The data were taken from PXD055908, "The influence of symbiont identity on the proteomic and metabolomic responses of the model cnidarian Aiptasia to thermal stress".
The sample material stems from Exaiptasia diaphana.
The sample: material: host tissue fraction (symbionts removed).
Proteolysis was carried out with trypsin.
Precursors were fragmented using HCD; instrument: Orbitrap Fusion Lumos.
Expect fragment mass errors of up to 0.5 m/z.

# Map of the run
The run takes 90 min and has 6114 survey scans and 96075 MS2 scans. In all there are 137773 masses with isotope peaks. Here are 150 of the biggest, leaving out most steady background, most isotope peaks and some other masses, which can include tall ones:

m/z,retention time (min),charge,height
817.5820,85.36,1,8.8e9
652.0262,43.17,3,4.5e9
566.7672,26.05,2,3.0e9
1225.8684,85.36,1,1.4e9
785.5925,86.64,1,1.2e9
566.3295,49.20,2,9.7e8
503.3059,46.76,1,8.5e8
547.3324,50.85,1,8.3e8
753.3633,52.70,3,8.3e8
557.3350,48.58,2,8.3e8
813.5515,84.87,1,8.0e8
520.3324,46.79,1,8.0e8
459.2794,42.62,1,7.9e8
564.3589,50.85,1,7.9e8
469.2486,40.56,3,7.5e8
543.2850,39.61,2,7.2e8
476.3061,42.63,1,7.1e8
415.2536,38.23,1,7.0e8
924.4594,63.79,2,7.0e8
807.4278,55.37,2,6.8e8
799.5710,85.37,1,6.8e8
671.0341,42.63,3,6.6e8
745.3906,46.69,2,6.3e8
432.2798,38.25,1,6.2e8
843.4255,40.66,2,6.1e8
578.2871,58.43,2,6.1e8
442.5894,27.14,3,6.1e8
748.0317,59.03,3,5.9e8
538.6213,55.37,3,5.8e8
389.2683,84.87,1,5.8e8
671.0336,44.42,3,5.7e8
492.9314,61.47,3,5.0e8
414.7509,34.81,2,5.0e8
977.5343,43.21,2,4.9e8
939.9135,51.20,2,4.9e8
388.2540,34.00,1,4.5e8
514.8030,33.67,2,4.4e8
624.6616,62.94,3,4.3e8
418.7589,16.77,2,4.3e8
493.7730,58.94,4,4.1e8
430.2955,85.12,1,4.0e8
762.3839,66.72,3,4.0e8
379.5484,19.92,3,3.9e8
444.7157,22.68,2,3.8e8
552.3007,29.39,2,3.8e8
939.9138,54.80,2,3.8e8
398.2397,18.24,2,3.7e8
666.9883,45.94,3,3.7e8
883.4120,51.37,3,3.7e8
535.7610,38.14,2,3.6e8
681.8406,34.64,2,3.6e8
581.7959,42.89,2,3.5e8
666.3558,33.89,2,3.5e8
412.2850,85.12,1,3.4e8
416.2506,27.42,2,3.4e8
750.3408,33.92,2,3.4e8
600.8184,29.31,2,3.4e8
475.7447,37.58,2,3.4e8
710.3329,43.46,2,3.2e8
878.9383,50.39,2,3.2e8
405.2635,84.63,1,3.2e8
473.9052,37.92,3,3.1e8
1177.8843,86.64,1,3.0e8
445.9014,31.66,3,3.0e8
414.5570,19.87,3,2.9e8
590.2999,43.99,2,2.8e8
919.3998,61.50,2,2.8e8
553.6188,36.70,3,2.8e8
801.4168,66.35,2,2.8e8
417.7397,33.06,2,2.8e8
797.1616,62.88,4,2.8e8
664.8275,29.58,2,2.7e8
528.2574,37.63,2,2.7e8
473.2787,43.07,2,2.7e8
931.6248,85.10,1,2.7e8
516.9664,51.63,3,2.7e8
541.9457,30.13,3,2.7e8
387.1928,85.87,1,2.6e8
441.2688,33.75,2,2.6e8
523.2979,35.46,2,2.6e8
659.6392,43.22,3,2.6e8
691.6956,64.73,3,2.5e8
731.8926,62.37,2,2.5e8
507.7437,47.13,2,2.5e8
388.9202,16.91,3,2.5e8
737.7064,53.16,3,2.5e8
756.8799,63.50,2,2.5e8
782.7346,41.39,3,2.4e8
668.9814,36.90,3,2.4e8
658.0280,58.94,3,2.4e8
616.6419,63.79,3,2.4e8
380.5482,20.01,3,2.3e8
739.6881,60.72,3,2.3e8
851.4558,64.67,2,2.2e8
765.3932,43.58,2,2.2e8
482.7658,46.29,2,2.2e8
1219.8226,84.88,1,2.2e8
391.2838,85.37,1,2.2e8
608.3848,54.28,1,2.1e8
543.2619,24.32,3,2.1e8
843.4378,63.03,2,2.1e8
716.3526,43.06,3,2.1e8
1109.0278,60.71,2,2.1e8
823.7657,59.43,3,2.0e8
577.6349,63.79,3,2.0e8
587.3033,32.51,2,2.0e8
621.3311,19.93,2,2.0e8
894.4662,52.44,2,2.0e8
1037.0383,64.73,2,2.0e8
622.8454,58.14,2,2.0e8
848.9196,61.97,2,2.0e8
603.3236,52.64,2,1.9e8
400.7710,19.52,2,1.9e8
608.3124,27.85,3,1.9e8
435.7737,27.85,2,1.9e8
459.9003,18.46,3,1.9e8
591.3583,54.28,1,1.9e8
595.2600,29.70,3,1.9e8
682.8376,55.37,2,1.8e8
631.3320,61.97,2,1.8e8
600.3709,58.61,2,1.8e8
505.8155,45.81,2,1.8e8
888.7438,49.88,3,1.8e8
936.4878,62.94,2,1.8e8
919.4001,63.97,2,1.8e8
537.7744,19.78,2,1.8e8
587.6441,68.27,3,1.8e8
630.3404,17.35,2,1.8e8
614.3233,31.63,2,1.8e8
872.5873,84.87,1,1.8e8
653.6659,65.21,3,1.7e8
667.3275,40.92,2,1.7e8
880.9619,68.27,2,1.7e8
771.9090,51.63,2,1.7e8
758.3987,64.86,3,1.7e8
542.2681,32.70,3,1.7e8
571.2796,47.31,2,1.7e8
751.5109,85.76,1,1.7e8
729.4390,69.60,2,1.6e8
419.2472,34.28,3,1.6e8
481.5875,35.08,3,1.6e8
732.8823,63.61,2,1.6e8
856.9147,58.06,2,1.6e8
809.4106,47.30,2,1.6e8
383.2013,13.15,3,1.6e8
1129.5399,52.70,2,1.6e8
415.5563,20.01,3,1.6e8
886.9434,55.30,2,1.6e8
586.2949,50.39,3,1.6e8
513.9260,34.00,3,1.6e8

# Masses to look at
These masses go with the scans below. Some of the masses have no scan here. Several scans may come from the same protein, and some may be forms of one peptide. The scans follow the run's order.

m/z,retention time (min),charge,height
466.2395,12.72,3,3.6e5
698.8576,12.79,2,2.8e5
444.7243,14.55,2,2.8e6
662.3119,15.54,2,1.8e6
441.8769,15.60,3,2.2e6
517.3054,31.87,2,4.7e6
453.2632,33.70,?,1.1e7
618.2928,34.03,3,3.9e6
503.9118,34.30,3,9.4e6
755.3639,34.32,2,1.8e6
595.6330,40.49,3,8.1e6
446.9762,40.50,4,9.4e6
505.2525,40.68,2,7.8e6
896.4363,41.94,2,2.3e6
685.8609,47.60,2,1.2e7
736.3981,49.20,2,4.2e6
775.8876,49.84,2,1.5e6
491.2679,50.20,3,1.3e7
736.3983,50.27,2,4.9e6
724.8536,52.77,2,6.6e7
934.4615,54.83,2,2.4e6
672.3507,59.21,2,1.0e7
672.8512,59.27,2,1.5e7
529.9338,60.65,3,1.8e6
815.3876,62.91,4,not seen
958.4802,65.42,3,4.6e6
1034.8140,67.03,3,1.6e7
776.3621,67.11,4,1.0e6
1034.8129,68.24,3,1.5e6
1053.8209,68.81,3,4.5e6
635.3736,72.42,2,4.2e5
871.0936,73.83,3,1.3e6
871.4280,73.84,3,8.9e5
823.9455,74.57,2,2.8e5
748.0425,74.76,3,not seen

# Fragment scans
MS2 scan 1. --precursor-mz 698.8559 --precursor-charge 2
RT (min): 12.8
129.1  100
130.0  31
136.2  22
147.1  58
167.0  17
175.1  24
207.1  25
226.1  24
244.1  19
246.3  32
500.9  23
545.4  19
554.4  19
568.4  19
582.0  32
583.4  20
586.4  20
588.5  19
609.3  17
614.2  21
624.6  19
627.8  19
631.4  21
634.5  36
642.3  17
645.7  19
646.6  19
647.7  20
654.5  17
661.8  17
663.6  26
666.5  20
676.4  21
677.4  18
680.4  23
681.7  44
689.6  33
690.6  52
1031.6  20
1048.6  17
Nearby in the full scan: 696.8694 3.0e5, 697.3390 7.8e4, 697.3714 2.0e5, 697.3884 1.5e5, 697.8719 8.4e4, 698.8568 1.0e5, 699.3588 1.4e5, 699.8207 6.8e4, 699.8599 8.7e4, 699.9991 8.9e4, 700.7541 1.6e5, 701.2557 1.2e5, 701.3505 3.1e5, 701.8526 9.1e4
What each peak is:
147.1: y1
246.3: y2
634.5: y6
1048.6: y10
582.0: y11++
663.6: y12++
129.1: y1-H2O
1031.6: y10-NH3
631.4: b6-NH3
207.1: a2
689.6: parent-H2O++
136.2: immonium Y
Call: AYNGNKDTTSVVK
Reliability: 99%

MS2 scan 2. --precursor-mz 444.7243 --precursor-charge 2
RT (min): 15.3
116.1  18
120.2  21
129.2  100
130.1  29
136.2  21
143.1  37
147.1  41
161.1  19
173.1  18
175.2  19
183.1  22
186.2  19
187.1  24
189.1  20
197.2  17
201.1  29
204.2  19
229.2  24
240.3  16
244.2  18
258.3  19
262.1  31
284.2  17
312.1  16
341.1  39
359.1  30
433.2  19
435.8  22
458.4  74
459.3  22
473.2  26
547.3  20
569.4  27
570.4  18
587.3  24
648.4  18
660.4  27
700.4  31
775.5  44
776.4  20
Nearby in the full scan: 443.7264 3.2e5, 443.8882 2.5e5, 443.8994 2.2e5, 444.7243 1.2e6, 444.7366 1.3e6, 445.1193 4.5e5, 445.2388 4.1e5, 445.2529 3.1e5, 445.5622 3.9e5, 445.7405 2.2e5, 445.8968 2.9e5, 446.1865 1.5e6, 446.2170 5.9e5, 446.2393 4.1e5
What each peak is:
147.1: y1
204.2: y2
433.2: y4
547.3: y5
660.4: y6
775.5: y7
229.2: b2
129.2: y1-H2O
186.2: y2-H2O
187.1: y2-NH3
201.1: a2
435.8: parent-H2O++
776.4: y7 isotope
Call: IDINNDGK
Reliability: 99%

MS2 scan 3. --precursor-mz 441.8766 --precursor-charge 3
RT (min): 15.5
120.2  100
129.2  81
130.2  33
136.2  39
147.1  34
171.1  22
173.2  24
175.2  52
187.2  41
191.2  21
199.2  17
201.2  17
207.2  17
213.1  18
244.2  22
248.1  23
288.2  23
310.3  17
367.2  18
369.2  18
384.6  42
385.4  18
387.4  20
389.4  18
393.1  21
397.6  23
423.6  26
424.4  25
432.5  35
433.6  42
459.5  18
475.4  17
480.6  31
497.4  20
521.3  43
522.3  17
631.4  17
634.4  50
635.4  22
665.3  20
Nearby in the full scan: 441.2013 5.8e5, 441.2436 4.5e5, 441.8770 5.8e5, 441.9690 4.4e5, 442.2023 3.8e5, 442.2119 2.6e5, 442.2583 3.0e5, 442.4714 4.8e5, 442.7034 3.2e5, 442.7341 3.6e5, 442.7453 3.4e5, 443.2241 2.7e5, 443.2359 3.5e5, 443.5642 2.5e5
What each peak is:
147.1: y1
389.4: y3
423.6: y7++
480.6: y8++
129.2: y1-H2O
120.2: immonium F
Call: ESFNNDLDKNK
Reliability: 90%

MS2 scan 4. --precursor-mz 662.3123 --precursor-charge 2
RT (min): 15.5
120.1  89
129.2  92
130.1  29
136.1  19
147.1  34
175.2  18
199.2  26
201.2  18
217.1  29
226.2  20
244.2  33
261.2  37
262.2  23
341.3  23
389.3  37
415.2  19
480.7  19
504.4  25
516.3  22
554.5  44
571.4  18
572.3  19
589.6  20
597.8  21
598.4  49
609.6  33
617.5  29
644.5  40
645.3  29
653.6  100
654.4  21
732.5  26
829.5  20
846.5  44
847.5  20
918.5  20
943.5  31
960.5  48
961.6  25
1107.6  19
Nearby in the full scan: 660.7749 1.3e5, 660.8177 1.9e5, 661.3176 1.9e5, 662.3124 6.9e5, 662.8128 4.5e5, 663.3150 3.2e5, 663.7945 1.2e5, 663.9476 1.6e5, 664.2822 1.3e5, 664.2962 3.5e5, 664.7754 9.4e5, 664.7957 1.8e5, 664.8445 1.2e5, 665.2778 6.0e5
What each peak is:
147.1: y1
261.2: y2
389.3: y3
504.4: y4
617.5: y5
732.5: y6
846.5: y7
960.5: y8
1107.6: y9
554.5: y9++
597.8: y10++
217.1: b2
129.2: y1-H2O
244.2: y2-NH3
829.5: y7-NH3
943.5: y8-NH3
199.2: b2-H2O
918.5: b8-NH3
653.6: parent-H2O++
120.1: immonium F
847.5: y7 isotope
961.6: y8 isotope
Call: ESFNNDLDKNK
Reliability: 99%

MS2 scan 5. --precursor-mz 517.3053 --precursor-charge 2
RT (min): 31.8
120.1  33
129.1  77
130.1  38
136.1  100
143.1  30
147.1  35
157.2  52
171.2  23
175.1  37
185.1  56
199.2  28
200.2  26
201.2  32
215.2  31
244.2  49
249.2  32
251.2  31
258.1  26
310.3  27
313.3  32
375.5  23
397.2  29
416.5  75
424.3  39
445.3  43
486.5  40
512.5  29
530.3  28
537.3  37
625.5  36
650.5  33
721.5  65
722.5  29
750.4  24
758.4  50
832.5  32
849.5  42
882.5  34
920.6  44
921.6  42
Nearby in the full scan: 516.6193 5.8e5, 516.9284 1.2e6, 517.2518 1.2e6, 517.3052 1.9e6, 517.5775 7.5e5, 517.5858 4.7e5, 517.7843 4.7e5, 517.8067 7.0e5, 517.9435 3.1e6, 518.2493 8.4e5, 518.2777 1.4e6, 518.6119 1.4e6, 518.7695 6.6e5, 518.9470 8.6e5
What each peak is:
147.1: y1
310.3: y2
424.3: y3
537.3: y4
650.5: y5
721.5: y6
849.5: y7
920.6: y8
185.1: b2
313.3: b3
129.1: y1-H2O
157.2: a2
136.1: immonium Y
722.5: y6 isotope
Call: IAQALINYK
Reliability: 99%

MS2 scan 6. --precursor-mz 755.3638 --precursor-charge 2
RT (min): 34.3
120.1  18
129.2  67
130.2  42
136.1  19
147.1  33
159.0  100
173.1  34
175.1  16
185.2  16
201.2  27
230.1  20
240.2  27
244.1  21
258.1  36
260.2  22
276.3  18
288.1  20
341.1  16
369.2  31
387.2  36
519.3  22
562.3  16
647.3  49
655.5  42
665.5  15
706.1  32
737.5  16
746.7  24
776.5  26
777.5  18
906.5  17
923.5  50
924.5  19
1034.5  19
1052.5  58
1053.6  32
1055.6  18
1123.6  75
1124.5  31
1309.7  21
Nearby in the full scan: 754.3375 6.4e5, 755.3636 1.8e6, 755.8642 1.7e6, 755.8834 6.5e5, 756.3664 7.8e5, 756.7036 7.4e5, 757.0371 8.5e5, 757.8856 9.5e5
What each peak is:
147.1: y1
276.3: y2
519.3: y4
647.3: y5
776.5: y6
923.5: y7
1052.5: y8
1123.6: y9
562.3: y9++
1309.7: y10
655.5: y10++
706.1: y11++
201.2: b2
387.2: b3
129.2: y1-H2O
258.1: y2-H2O
906.5: y7-NH3
1034.5: y8-H2O
369.2: b3-H2O
173.1: a2
746.7: parent-H2O++
120.1: immonium F
159.0: immonium W
924.5: y7 isotope
1053.6: y8 isotope
1124.5: y9 isotope
Call: VTWAEFEKDQEK
Reliability: 99%

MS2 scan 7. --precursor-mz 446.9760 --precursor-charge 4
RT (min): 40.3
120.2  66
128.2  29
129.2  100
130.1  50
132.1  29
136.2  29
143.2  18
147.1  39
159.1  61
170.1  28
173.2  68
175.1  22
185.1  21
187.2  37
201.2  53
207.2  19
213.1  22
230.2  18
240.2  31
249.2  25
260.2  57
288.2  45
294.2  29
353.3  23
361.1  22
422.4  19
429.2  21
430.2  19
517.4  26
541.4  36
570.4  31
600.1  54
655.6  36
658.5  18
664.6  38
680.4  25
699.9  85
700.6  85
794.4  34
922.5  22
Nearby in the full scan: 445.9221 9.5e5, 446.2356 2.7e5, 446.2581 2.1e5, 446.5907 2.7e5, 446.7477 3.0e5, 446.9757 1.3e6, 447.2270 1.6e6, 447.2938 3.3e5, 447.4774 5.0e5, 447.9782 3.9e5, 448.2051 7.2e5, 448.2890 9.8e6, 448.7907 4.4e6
Compared with scan 6, the neutral mass is about 275.16 Da heavier. Shared peaks include scan 6's b2 and y1. Shifted by that mass, divided by the ion's charge: scan 6's y4 to 794.4 (y6 here), y5 to 922.5 (y7 here), y9++ to 699.9 (y11++ here).
What each peak is:
147.1: y1
294.2: y2
422.4: y3
794.4: y6
922.5: y7
600.1: y9++
664.6: y10++
699.9: y11++
201.2: b2
129.2: y1-H2O
517.4: y8-H2O++
173.2: a2
120.2: immonium F
159.1: immonium W
Call: VTWAEFEKDQEKFK
Reliability: 99%

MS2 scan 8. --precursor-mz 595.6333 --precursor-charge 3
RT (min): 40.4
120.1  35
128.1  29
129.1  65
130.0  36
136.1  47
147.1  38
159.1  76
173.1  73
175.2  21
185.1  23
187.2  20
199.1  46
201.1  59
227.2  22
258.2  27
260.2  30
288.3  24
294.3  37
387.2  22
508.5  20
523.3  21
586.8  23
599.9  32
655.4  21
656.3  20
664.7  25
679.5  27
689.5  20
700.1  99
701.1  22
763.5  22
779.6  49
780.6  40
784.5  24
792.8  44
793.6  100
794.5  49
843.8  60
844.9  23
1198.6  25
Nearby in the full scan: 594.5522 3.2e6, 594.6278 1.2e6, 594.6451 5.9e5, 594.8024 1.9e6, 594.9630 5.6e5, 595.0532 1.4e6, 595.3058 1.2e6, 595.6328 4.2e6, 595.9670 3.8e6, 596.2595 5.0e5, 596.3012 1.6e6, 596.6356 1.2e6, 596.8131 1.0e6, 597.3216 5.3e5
Same neutral mass as scan 7, in a different charge state and at about the same time. Recurring here: scan 7's b2, y1, y2, y9++, y10++ and y11++.
What each peak is:
147.1: y1
294.3: y2
679.5: y5
1198.6: y9
599.9: y9++
664.7: y10++
700.1: y11++
792.8: y12++
843.8: y13++
201.1: b2
387.2: b3
129.1: y1-H2O
655.4: y10-H2O++
173.1: a2
523.3: y12-H2O+++ or y12-NH3+++
120.1: immonium F
159.1: immonium W
Call: VTWAEFEKDQEKFK
Reliability: 99%

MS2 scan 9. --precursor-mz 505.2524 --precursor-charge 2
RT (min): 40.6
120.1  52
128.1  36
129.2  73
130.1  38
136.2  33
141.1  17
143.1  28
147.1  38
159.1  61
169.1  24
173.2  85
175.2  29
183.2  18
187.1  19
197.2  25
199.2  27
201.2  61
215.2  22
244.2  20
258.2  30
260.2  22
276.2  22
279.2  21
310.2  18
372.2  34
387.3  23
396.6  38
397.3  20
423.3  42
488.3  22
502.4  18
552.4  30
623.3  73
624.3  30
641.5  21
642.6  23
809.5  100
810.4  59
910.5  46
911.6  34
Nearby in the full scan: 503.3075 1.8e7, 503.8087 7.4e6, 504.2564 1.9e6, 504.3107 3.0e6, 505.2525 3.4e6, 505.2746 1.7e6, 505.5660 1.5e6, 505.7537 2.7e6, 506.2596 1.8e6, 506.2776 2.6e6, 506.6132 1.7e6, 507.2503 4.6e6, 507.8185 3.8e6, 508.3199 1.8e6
Compared with scan 6, this peptide measures about 500.22 Da lighter. The peaks in common include that scan's b2, b3, y1 and y2. Moved by the same mass: scan 6's y7 to 423.3 (y3 here), y8 to 552.4 (y4 here), y9 to 623.3 (y5 here), y10 to 809.5 (y6 here).
What each peak is:
147.1: y1
276.2: y2
423.3: y3
552.4: y4
623.3: y5
809.5: y6
910.5: y7
201.2: b2
387.3: b3
129.2: y1-H2O
183.2: b2-H2O
173.2: a2
120.1: immonium F
159.1: immonium W
624.3: y5 isotope
810.4: y6 isotope
911.6: y7 isotope
Call: VTWAEFEK
Reliability: 99%

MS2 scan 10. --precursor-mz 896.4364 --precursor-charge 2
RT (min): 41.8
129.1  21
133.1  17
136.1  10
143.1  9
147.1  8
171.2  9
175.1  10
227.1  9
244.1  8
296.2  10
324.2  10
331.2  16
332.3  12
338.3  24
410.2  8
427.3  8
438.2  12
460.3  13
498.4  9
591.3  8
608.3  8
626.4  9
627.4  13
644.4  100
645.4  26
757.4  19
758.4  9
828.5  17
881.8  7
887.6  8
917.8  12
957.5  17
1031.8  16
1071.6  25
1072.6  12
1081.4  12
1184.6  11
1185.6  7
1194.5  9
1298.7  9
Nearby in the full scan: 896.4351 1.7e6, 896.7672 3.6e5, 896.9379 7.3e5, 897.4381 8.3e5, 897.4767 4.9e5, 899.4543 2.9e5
What each peak is:
147.1: y1
332.3: y3
460.3: y5
644.4: y7
757.4: y8
828.5: y9
957.5: y10
1071.6: y11
1184.6: y12
1298.7: y13
171.2: b2
331.2: b3
608.3: b5
129.1: y1-H2O
626.4: y7-H2O
627.4: y7-NH3
591.3: b5-NH3
143.1: a2
887.6: parent-H2O++
136.1: immonium Y
645.4: y7 isotope
758.4: y8 isotope
1072.6: y11 isotope
1185.6: y12 isotope
Call: VAC(+57.02)YNLNEALPSGANAK
Reliability: 99%

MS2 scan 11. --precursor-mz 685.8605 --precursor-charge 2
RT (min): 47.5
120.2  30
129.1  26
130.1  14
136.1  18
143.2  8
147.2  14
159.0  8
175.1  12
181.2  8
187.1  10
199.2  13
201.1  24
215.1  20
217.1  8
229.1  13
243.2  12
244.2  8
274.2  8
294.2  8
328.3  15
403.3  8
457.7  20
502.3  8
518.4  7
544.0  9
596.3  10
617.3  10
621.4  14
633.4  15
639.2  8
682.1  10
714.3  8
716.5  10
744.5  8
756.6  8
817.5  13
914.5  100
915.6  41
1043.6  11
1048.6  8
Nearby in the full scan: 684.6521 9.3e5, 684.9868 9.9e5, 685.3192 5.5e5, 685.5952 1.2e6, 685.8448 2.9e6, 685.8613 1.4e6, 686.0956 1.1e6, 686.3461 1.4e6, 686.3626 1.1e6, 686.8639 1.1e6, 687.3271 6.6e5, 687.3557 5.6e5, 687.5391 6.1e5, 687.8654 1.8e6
What each peak is: -
Call: no peptide assigned

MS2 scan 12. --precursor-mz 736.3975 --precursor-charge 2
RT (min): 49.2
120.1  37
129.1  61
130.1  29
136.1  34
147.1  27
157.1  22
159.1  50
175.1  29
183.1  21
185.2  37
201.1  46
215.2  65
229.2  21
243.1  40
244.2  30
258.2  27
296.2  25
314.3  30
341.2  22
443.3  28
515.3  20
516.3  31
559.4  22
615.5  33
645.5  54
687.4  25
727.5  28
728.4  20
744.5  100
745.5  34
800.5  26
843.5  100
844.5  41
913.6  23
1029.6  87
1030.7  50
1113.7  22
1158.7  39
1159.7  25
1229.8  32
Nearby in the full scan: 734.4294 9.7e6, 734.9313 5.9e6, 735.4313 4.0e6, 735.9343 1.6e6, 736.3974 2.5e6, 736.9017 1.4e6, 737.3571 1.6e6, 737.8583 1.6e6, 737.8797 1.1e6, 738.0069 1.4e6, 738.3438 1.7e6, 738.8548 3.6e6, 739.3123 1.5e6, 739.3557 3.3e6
What each peak is:
147.1: y1
516.3: y4
645.5: y5
744.5: y6
843.5: y7
1029.6: y8
515.3: y8++
1158.7: y9
1229.8: y10
615.5: y10++
243.1: b2
314.3: b3
443.3: b4
129.1: y1-H2O
296.2: b3-H2O
215.2: a2
727.5: parent-H2O++
159.1: immonium W
745.5: y6 isotope
844.5: y7 isotope
1030.7: y8 isotope
1159.7: y9 isotope
Call: ELAEWVVENVRK
Reliability: 99%

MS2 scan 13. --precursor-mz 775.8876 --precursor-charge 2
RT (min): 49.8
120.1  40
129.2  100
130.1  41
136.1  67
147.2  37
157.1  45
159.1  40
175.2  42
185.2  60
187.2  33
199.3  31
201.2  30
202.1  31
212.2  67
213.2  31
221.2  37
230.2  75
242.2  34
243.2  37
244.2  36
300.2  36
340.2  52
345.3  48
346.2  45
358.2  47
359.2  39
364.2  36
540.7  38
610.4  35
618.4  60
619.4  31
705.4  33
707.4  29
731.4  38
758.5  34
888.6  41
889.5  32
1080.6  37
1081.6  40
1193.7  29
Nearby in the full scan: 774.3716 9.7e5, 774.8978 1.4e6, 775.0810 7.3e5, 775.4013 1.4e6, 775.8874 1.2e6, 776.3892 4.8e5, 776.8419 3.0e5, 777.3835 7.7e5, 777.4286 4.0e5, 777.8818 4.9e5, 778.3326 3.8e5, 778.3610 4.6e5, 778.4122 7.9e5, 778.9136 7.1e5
What each peak is:
618.4: y5
731.4: y6
1193.7: y10
129.2: b1
230.2: b2
358.2: b3
707.4: b6
212.2: b2-H2O
340.2: b3-H2O
202.1: a2
136.1: immonium Y
619.4: y5 isotope
Call: (+57.02)-ATQYGELLKNDEL
Reliability: 90%

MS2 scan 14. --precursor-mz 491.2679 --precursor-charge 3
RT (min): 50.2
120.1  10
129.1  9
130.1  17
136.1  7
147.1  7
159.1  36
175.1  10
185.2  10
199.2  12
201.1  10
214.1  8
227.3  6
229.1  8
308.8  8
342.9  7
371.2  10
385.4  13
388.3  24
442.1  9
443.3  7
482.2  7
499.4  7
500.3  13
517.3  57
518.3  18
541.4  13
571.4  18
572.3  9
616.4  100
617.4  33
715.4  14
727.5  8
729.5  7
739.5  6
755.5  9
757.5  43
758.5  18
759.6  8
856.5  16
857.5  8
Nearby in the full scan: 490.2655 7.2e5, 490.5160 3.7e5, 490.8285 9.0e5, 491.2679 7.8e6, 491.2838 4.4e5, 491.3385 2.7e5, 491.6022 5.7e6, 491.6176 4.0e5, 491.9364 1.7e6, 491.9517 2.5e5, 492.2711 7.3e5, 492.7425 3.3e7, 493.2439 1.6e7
What each peak is:
175.1: y1
388.3: y3
517.3: y4
616.4: y5
308.8: y5++
715.4: y6
571.4: b5
757.5: b6
856.5: b7
499.4: y4-H2O
500.3: y4-NH3
739.5: b6-H2O
371.2: b3 or y3-NH3
159.1: immonium W
518.3: y4 isotope
572.3: b5 isotope
617.4: y5 isotope
758.5: b6 isotope
857.5: b7 isotope
Call: KELAEWVVENVR
Reliability: 99%

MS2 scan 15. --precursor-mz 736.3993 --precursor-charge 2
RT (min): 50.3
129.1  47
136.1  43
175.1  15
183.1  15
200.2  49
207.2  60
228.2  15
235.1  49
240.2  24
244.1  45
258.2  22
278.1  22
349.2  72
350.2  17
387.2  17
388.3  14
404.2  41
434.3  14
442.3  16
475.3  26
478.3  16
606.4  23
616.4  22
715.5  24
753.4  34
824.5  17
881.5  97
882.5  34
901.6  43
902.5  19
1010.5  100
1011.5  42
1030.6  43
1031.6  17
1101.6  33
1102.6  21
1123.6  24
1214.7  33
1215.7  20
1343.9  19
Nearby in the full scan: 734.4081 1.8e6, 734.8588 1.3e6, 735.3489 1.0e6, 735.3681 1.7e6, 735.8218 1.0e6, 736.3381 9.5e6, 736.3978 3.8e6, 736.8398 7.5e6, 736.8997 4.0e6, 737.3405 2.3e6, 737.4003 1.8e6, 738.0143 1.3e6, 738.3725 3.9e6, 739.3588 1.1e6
The same neutral mass as scan 14, in a different charge state and at about the same time. Shared peaks include that scan's y1, y3, y5 and y6.
What each peak is:
175.1: y1
388.3: y3
616.4: y5
715.5: y6
901.6: y7
1030.6: y8
1101.6: y9
1214.7: y10
1343.9: y11
258.2: b2
442.3: b4
478.3: b8++
240.2: b2-H2O
902.5: y7 isotope
1031.6: y8 isotope
1102.6: y9 isotope
1215.7: y10 isotope
Call: KELAEWVVENVR
Reliability: 99%

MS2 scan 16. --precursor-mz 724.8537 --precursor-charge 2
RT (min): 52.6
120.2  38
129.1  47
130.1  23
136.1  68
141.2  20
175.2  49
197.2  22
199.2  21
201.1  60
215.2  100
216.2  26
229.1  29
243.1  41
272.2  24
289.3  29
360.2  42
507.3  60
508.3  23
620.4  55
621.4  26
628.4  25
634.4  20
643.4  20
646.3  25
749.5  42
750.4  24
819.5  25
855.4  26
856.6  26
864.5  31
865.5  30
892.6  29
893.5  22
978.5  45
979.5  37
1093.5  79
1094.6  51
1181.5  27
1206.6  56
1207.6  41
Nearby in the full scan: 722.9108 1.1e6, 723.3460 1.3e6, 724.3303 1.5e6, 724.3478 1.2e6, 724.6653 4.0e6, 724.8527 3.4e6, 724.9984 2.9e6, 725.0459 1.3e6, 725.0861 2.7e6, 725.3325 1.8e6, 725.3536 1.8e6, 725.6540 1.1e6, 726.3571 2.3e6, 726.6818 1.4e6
What each peak is:
175.2: y1
289.3: y3
360.2: y4
507.3: y5
620.4: y6
749.5: y7
864.5: y8
978.5: y9
1093.5: y10
1206.6: y11
243.1: b2
272.2: y3-NH3
215.2: a2
120.2: immonium F
508.3: y5 isotope
621.4: y6 isotope
750.4: y7 isotope
1094.6: y10 isotope
1207.6: y11 isotope
Call: EILDNDELFAGGR
Reliability: 99%

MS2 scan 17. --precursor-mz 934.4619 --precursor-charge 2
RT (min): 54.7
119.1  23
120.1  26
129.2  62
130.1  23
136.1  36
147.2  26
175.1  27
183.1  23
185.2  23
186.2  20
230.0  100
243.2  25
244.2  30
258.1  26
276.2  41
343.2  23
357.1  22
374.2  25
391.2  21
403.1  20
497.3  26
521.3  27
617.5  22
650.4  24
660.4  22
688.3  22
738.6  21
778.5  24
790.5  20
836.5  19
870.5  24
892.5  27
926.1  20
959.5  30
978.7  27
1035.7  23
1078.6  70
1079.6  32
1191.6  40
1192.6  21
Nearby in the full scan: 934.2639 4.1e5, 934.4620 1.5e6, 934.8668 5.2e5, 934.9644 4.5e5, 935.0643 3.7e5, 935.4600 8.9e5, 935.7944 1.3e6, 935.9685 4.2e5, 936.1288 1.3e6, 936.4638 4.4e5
What each peak is:
147.2: y1
374.2: y3
521.3: y4
650.4: y5
778.5: y6
892.5: y7
1078.6: y9
1191.6: y10
230.0: b2
343.2: b3
790.5: b7
129.2: y1-H2O
243.2: y2-NH3
497.3: b5-NH3
660.4: b6-NH3
959.5: b9-NH3
120.1: immonium F
136.1: immonium Y
1079.6: y9 isotope
1192.6: y10 isotope
Call: TQIGNYLGENQEFNLK
Reliability: 99%

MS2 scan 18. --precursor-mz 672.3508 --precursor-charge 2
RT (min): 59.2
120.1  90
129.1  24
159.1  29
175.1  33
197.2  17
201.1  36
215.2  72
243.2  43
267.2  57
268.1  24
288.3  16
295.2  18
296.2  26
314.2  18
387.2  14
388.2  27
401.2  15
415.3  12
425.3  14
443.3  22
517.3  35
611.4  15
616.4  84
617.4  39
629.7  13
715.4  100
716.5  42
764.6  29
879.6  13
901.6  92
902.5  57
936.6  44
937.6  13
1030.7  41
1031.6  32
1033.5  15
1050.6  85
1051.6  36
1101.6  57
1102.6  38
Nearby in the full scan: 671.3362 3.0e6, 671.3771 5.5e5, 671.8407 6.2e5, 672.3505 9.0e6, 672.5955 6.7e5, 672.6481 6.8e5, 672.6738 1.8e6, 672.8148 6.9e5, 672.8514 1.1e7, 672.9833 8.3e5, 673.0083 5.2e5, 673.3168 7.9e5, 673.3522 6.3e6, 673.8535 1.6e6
Relative to scan 12, the neutral mass is about 128.09 Da lighter. Shared peaks include that scan's b2, b3 and b4. Moved by the same mass: scan 12's y4 to 388.2 (y3 here), y5 to 517.3 (y4 here), y6 to 616.4 (y5 here), y7 to 715.4 (y6 here), y8 to 901.6 (y7 here).
What each peak is:
175.1: y1
388.2: y3
517.3: y4
616.4: y5
715.4: y6
901.6: y7
1030.7: y8
1101.6: y9
243.2: b2
314.2: b3
443.3: b4
296.2: b3-H2O
425.3: b4-H2O
611.4: b5-H2O
215.2: a2
415.3: a4
159.1: immonium W
617.4: y5 isotope
716.5: y6 isotope
902.5: y7 isotope
1031.6: y8 isotope
1102.6: y9 isotope
Call: ELAEWVVENVR
Reliability: 99%

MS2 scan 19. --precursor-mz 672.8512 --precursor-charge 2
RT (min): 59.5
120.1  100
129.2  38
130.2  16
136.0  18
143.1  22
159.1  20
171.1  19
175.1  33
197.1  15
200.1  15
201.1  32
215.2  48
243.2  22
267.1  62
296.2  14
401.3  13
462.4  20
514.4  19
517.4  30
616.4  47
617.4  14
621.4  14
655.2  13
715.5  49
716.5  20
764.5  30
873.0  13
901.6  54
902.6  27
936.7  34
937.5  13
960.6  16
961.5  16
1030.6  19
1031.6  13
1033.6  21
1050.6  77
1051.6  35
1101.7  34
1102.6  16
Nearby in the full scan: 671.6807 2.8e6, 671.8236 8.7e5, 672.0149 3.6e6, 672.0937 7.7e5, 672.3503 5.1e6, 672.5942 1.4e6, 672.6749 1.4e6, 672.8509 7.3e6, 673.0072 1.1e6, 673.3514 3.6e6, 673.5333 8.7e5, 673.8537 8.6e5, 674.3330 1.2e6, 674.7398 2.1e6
What each peak is:
175.1: y1
517.4: y4
616.4: y5
715.5: y6
901.6: y7
1030.6: y8
1101.7: y9
243.2: b2
296.2: b3-H2O
215.2: a2
159.1: immonium W
617.4: y5 isotope
716.5: y6 isotope
902.6: y7 isotope
1031.6: y8 isotope
1102.6: y9 isotope
Call: ELAEWVVENVR picked at isotope +1
Reliability: 99%

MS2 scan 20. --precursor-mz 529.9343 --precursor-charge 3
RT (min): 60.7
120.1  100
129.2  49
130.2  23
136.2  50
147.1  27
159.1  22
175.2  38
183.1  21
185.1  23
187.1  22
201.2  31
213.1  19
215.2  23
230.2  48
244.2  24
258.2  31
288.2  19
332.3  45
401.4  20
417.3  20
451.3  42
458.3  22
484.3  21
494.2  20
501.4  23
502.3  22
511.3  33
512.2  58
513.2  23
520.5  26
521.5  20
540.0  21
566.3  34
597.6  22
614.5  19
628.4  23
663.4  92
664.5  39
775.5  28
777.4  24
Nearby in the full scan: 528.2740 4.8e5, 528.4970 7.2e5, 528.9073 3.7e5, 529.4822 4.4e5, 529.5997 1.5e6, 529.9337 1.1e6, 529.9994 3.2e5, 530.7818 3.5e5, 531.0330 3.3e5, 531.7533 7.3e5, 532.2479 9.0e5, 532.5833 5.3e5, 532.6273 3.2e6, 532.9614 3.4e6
What each peak is: -
Call: not identified

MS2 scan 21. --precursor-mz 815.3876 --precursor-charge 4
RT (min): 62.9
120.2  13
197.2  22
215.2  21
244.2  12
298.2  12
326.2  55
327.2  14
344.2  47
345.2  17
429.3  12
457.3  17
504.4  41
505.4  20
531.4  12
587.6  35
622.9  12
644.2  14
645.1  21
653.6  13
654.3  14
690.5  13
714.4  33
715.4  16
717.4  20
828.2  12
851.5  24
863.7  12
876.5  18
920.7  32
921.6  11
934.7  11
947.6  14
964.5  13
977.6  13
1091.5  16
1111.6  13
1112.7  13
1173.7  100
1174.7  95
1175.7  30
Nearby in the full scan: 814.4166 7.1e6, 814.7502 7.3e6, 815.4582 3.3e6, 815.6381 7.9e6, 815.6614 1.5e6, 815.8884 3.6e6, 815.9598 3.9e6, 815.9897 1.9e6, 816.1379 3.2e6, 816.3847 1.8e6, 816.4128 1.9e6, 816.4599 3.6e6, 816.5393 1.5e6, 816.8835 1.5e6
What each peak is:
714.4: y6
851.5: y7
964.5: y8
1111.6: y9
828.2: y14++
863.7: y15++
920.7: y16++
531.4: b4
717.4: b6
1091.5: b10
654.3: b12++
120.2: immonium F
715.4: y6 isotope
Call: RFQVADSDGDNTLNADELSVFLHPEESPR
Reliability: 90%

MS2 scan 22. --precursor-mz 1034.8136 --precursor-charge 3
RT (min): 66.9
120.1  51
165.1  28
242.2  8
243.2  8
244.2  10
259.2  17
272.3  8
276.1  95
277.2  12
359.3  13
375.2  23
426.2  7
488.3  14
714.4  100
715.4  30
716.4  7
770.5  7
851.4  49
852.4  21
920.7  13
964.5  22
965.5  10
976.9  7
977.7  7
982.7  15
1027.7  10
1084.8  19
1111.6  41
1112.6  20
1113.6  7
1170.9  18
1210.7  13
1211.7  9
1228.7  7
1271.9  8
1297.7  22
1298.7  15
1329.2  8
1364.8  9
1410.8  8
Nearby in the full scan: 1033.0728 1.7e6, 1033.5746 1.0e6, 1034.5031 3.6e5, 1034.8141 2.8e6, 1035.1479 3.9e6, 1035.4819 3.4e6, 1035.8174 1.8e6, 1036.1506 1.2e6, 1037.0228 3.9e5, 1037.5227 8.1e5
Against scan 21, the neutral mass is about 156.10 Da lighter. Shared peaks include scan 21's y6, y7, y8, y9 and y16++. Moved by the same mass: scan 21's b4 to 375.2 (b3 here).
What each peak is:
272.3: y2
359.3: y3
488.3: y4
714.4: y6
851.4: y7
426.2: y7++
964.5: y8
1111.6: y9
1210.7: y10
1297.7: y11
1410.8: y12
770.5: y13++
920.7: y16++
976.9: y17++
1027.7: y18++
1084.8: y19++
1170.9: y21++
1271.9: y23++
1329.2: y24++
1364.8: y25++
276.1: b2
375.2: b3
259.2: b2-NH3
120.1: immonium F
715.4: y6 isotope
852.4: y7 isotope
965.5: y8 isotope
1112.6: y9 isotope
1211.7: y10 isotope
1298.7: y11 isotope
Call: FQVADSDGDNTLNADELSVFLHPEESPR
Reliability: 99%

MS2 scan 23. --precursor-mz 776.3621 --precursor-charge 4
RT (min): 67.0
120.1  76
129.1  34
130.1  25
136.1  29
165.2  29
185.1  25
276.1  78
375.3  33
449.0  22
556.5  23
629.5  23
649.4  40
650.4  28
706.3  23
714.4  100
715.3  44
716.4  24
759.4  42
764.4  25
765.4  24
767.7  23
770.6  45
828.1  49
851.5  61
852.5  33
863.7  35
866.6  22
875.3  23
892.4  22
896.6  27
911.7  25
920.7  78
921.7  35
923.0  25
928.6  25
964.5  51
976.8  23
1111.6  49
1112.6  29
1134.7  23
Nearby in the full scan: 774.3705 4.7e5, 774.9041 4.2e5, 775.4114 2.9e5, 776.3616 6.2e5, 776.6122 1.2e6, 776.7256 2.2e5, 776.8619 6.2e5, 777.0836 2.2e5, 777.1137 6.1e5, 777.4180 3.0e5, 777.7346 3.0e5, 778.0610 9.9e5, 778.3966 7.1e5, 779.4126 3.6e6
The same neutral mass as scan 22, at another charge and at about the same time. Recurring here: scan 22's b2, b3, y6, y7, y8, y9, y13++ and y16++.
What each peak is:
714.4: y6
851.5: y7
964.5: y8
1111.6: y9
556.5: y9++
649.4: y11++
770.6: y13++
828.1: y14++
863.7: y15++
920.7: y16++
276.1: b2
375.3: b3
911.7: y16-H2O++
120.1: immonium F
715.3: y6 isotope
852.5: y7 isotope
1112.6: y9 isotope
Call: FQVADSDGDNTLNADELSVFLHPEESPR
Reliability: 99%

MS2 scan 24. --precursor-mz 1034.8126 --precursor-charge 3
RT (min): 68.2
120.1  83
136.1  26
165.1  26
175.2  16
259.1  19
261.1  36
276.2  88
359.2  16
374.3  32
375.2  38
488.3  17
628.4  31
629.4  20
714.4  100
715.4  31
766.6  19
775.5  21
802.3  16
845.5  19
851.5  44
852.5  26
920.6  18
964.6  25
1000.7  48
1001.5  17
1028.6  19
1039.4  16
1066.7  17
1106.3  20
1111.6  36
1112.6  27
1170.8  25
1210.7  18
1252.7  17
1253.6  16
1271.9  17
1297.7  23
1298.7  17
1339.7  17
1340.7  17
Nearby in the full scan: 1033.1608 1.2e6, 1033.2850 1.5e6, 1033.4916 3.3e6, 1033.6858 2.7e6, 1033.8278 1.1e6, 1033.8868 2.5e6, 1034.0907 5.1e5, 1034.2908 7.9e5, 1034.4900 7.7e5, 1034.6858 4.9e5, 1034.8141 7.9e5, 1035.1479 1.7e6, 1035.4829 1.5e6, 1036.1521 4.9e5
Same precursor as scan 22. Shared peaks include that scan's y7, y8, y9, y10, y11, y16++, y21++ and y23++.
What each peak is:
175.2: y1
359.2: y3
488.3: y4
714.4: y6
851.5: y7
964.6: y8
1111.6: y9
1210.7: y10
1297.7: y11
920.6: y16++
1170.8: y21++
1271.9: y23++
276.2: b2
375.2: b3
259.1: b2-NH3
120.1: immonium F
715.4: y6 isotope
852.5: y7 isotope
1112.6: y9 isotope
1298.7: y11 isotope
Call: FQVADSDGDNTLNADELSVFLHPEESPR
Reliability: 99%

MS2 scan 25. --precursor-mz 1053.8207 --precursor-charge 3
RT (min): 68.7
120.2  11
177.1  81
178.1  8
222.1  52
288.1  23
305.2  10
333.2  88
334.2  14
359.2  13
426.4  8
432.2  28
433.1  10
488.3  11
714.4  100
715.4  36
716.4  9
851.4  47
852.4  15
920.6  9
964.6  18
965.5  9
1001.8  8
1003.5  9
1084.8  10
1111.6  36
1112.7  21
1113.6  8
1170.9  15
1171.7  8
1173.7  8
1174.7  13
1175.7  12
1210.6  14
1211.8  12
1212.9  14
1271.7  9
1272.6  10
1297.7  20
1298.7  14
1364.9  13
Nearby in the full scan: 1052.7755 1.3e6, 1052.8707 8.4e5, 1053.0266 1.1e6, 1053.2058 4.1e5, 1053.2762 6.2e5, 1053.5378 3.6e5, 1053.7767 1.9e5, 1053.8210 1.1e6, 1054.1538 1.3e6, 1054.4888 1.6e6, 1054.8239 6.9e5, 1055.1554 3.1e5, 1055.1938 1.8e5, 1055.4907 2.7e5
Compared with scan 23, this peptide measures about 57.02 Da heavier. Recurring here: scan 23's y6, y7, y8, y9 and y16++. Shifted by that mass: scan 23's b2 to 333.2, b3 to 432.2.
What each peak is:
359.2: y3
488.3: y4
714.4: y6
851.4: y7
426.4: y7++
964.6: y8
1111.6: y9
1210.6: y10
1297.7: y11
920.6: y16++
1084.8: y19++
1170.9: y21++
1271.7: y23++
1364.9: y25++
333.2: b2
432.2: b3
177.1: a1
305.2: a2
120.2: immonium F
433.1: b3 isotope
715.4: y6 isotope
852.4: y7 isotope
965.5: y8 isotope
1112.7: y9 isotope
1211.8: y10 isotope
1298.7: y11 isotope
Call: (+57.02)-FQVADSDGDNTLNADELSVFLHPEESPR
Reliability: 65%

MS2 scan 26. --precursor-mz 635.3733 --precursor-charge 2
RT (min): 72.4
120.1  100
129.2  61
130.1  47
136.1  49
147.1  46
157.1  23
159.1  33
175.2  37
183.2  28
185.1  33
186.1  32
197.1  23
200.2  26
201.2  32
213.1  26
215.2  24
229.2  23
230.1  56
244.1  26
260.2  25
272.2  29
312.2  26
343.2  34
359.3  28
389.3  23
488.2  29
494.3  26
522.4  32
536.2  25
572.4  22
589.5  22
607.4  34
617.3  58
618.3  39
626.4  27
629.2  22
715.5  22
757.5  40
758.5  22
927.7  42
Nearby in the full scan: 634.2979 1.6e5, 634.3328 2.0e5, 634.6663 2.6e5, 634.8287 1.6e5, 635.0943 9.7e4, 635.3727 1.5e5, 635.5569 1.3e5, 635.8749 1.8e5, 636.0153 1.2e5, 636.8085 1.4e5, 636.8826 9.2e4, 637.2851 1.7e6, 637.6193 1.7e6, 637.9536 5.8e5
What each peak is:
147.1: y1
260.2: y2
389.3: y3
757.5: y7
927.7: y9
230.1: b2
343.2: b3
129.2: y1-H2O
213.1: b2-NH3
626.4: parent-H2O++
758.5: y7 isotope
Call: DNIGIAALLELK
Reliability: 99%

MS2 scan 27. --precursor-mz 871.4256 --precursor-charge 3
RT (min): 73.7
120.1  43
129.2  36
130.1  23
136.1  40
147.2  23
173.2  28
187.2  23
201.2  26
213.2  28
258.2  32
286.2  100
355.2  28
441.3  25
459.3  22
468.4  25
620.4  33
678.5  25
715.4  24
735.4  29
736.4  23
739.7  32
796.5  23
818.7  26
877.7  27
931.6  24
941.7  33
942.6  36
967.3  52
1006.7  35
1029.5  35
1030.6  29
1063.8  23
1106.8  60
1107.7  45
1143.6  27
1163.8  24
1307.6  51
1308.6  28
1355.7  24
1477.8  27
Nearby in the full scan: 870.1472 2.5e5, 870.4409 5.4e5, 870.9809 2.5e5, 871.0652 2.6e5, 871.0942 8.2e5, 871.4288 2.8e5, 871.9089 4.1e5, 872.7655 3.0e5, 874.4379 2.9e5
What each peak is:
147.2: y1
620.4: y5
735.4: y6
1307.6: y12
1477.8: y14
739.7: y14++
877.7: y16++
941.7: y17++
1006.7: y18++
1106.8: y20++
173.2: b2
286.2: b3
129.2: y1-H2O
258.2: a3
468.4: b5-H2O or y13-H2O+++
136.1: immonium Y
1308.6: y12 isotope
Call: DGLISIEEYLGLGGSEEIDKETDK picked at isotope +2
Reliability: 90%

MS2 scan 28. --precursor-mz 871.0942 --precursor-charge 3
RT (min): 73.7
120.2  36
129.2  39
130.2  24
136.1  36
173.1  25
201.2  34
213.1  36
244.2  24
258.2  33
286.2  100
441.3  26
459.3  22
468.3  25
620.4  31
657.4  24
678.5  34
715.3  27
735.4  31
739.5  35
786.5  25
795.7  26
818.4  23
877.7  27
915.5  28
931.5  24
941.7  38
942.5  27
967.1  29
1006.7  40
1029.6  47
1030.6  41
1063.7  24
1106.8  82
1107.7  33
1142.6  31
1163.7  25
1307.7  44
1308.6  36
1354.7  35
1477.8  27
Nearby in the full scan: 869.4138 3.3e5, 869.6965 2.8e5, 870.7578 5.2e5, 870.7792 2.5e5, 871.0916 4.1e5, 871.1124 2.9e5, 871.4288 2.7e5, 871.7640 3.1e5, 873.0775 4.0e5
What each peak is:
620.4: y5
735.4: y6
1307.7: y12
1477.8: y14
739.5: y14++
795.7: y15++
877.7: y16++
1006.7: y18++
1106.8: y20++
173.1: b2
286.2: b3
129.2: y1-H2O
468.3: b5-H2O
258.2: a3
136.1: immonium Y
1308.6: y12 isotope
Call: DGLISIEEYLGLGGSEEIDKETDK picked at isotope +1
Reliability: 90%

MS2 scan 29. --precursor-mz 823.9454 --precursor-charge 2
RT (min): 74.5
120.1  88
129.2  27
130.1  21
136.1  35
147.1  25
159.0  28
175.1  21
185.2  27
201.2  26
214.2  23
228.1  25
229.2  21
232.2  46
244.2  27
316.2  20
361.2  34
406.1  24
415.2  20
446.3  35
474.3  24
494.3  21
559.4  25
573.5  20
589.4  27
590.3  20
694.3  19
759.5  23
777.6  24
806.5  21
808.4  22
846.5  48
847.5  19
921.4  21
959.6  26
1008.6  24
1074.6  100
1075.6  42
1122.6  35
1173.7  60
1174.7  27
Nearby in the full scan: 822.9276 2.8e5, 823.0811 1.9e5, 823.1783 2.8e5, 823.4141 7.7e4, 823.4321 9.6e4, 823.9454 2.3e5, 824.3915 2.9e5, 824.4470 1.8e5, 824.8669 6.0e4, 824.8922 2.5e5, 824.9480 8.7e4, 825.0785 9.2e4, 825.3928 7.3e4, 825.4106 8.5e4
What each peak is:
147.1: y1
446.3: y4
559.4: y5
759.5: y7
846.5: y8
959.6: y9
1074.6: y10
1173.7: y11
159.0: b2
361.2: b4
474.3: b5
573.5: b6
129.2: y1-H2O
228.1: b3-H2O
847.5: y8 isotope
1075.6: y10 isotope
1174.7: y11 isotope
Call: ASSDLVDLSTVLEGLK
Reliability: 99%

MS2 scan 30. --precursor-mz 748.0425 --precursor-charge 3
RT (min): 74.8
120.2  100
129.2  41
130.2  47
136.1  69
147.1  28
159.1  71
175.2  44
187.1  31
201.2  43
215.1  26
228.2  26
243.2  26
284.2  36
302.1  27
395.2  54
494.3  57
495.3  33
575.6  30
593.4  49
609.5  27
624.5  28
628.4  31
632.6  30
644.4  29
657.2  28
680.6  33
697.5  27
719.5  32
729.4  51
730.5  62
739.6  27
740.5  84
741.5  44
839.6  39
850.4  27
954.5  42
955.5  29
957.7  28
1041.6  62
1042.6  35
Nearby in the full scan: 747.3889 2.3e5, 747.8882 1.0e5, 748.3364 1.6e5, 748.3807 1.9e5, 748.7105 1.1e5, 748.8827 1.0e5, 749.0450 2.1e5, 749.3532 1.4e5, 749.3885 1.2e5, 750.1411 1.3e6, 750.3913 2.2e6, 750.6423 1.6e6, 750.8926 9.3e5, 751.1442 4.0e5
What each peak is:
175.2: y1
395.2: y3
494.3: y4
593.4: y5
740.5: y6
839.6: y7
954.5: y8
1041.6: y9
302.1: b3
644.4: b7
697.5: b8-H2O
120.2: immonium F
136.1: immonium Y
159.1: immonium W
741.5: y6 isotope
955.5: y8 isotope
1042.6: y9 isotope
Call: TSIAGTLAGQDWSDVFVVGYR
Reliability: 99%

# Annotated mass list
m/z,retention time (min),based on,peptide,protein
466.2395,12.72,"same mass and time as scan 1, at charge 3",AYNGNKDTTSVVK,Uncharacterized protein (A0A913X4U5)
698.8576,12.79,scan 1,AYNGNKDTTSVVK,Uncharacterized protein (A0A913X4U5)
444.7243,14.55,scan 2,IDINNDGK,Reticulocalbin-3 (A0A913XEB8)
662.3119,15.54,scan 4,ESFNNDLDKNK,Reticulocalbin-3 (A0A913XEB8)
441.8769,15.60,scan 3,ESFNNDLDKNK,Reticulocalbin-3 (A0A913XEB8)
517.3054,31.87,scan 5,IAQALINYK,Uncharacterized protein (A0A913X4U5)
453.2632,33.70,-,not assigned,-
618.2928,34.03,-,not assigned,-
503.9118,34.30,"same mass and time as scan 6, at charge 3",VTWAEFEKDQEK,Reticulocalbin-3 (A0A913XEB8)
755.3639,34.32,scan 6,VTWAEFEKDQEK,Reticulocalbin-3 (A0A913XEB8)
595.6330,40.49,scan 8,VTWAEFEKDQEKFK,Reticulocalbin-3 (A0A913XEB8)
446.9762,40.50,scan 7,VTWAEFEKDQEKFK,Reticulocalbin-3 (A0A913XEB8)
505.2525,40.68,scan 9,VTWAEFEK,Reticulocalbin-3 (A0A913XEB8)
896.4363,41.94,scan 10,VAC(+57.02)YNLNEALPSGANAK,Uncharacterized protein (A0A913Y0X8)
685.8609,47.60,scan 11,not assigned,-
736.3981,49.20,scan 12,ELAEWVVENVRK,Reticulocalbin-3 (A0A913XEB8)
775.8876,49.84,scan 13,(+57.02)-ATQYGELLKNDEL,Reticulocalbin-3 (A0A913XEB8)
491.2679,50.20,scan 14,KELAEWVVENVR,Reticulocalbin-3 (A0A913XEB8)
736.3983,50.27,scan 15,KELAEWVVENVR,Reticulocalbin-3 (A0A913XEB8)
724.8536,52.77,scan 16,EILDNDELFAGGR,Reticulocalbin-3 (A0A913XEB8)
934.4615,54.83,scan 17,TQIGNYLGENQEFNLK,Cytohesin-1 (A0A913YY65)
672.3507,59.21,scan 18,ELAEWVVENVR,Reticulocalbin-3 (A0A913XEB8)
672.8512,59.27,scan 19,ELAEWVVENVR picked at isotope +1,Reticulocalbin-3 (A0A913XEB8)
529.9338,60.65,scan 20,not assigned,-
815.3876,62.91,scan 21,RFQVADSDGDNTLNADELSVFLHPEESPR,Reticulocalbin-3 (A0A913XEB8)
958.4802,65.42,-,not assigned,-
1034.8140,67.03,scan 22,FQVADSDGDNTLNADELSVFLHPEESPR,Reticulocalbin-3 (A0A913XEB8)
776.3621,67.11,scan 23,FQVADSDGDNTLNADELSVFLHPEESPR,Reticulocalbin-3 (A0A913XEB8)
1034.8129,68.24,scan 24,FQVADSDGDNTLNADELSVFLHPEESPR,Reticulocalbin-3 (A0A913XEB8)
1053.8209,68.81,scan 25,(+57.02)-FQVADSDGDNTLNADELSVFLHPEESPR (uncertain),"Reticulocalbin-3 (A0A913XEB8), if the peptide is right"
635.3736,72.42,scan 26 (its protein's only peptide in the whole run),DNIGIAALLELK,poly(A)-specific ribonuclease (A0A913XD07) (rests on one peptide)
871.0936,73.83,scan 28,DGLISIEEYLGLGGSEEIDKETDK picked at isotope +1,Reticulocalbin-3 (A0A913XEB8)
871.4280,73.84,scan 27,DGLISIEEYLGLGGSEEIDKETDK picked at isotope +2,Reticulocalbin-3 (A0A913XEB8)
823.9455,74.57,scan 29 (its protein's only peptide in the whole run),ASSDLVDLSTVLEGLK,ELK domain-containing protein (A0A913YA73) (rests on one peptide)
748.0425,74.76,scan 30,TSIAGTLAGQDWSDVFVVGYR,Uncharacterized protein (A0A913Y0X8)

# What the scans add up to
- Scans 1 and 5: 2 peptides of Uncharacterized protein (A0A913X4U5). These scans cover residues 303-311 and 1078-1090 of its 1223 residues.
- Scans 2, 3, 4, 6, 7, 8, 9, 12, 13, 14, 15, 16, 18, 19, 21, 22, 23, 24, 27 and 28: 13 peptides of Reticulocalbin-3 (A0A913XEB8). These scans cover residues 85-92, 96-108, 129-142, 162-190, 208-231, 235-245 and 290-315 of its 315 residues. Scan 25 may belong here too.
- Scans 10 and 30: 2 peptides of Uncharacterized protein (A0A913Y0X8). These scans cover residues 24-40 and 119-139 of its 139 residues.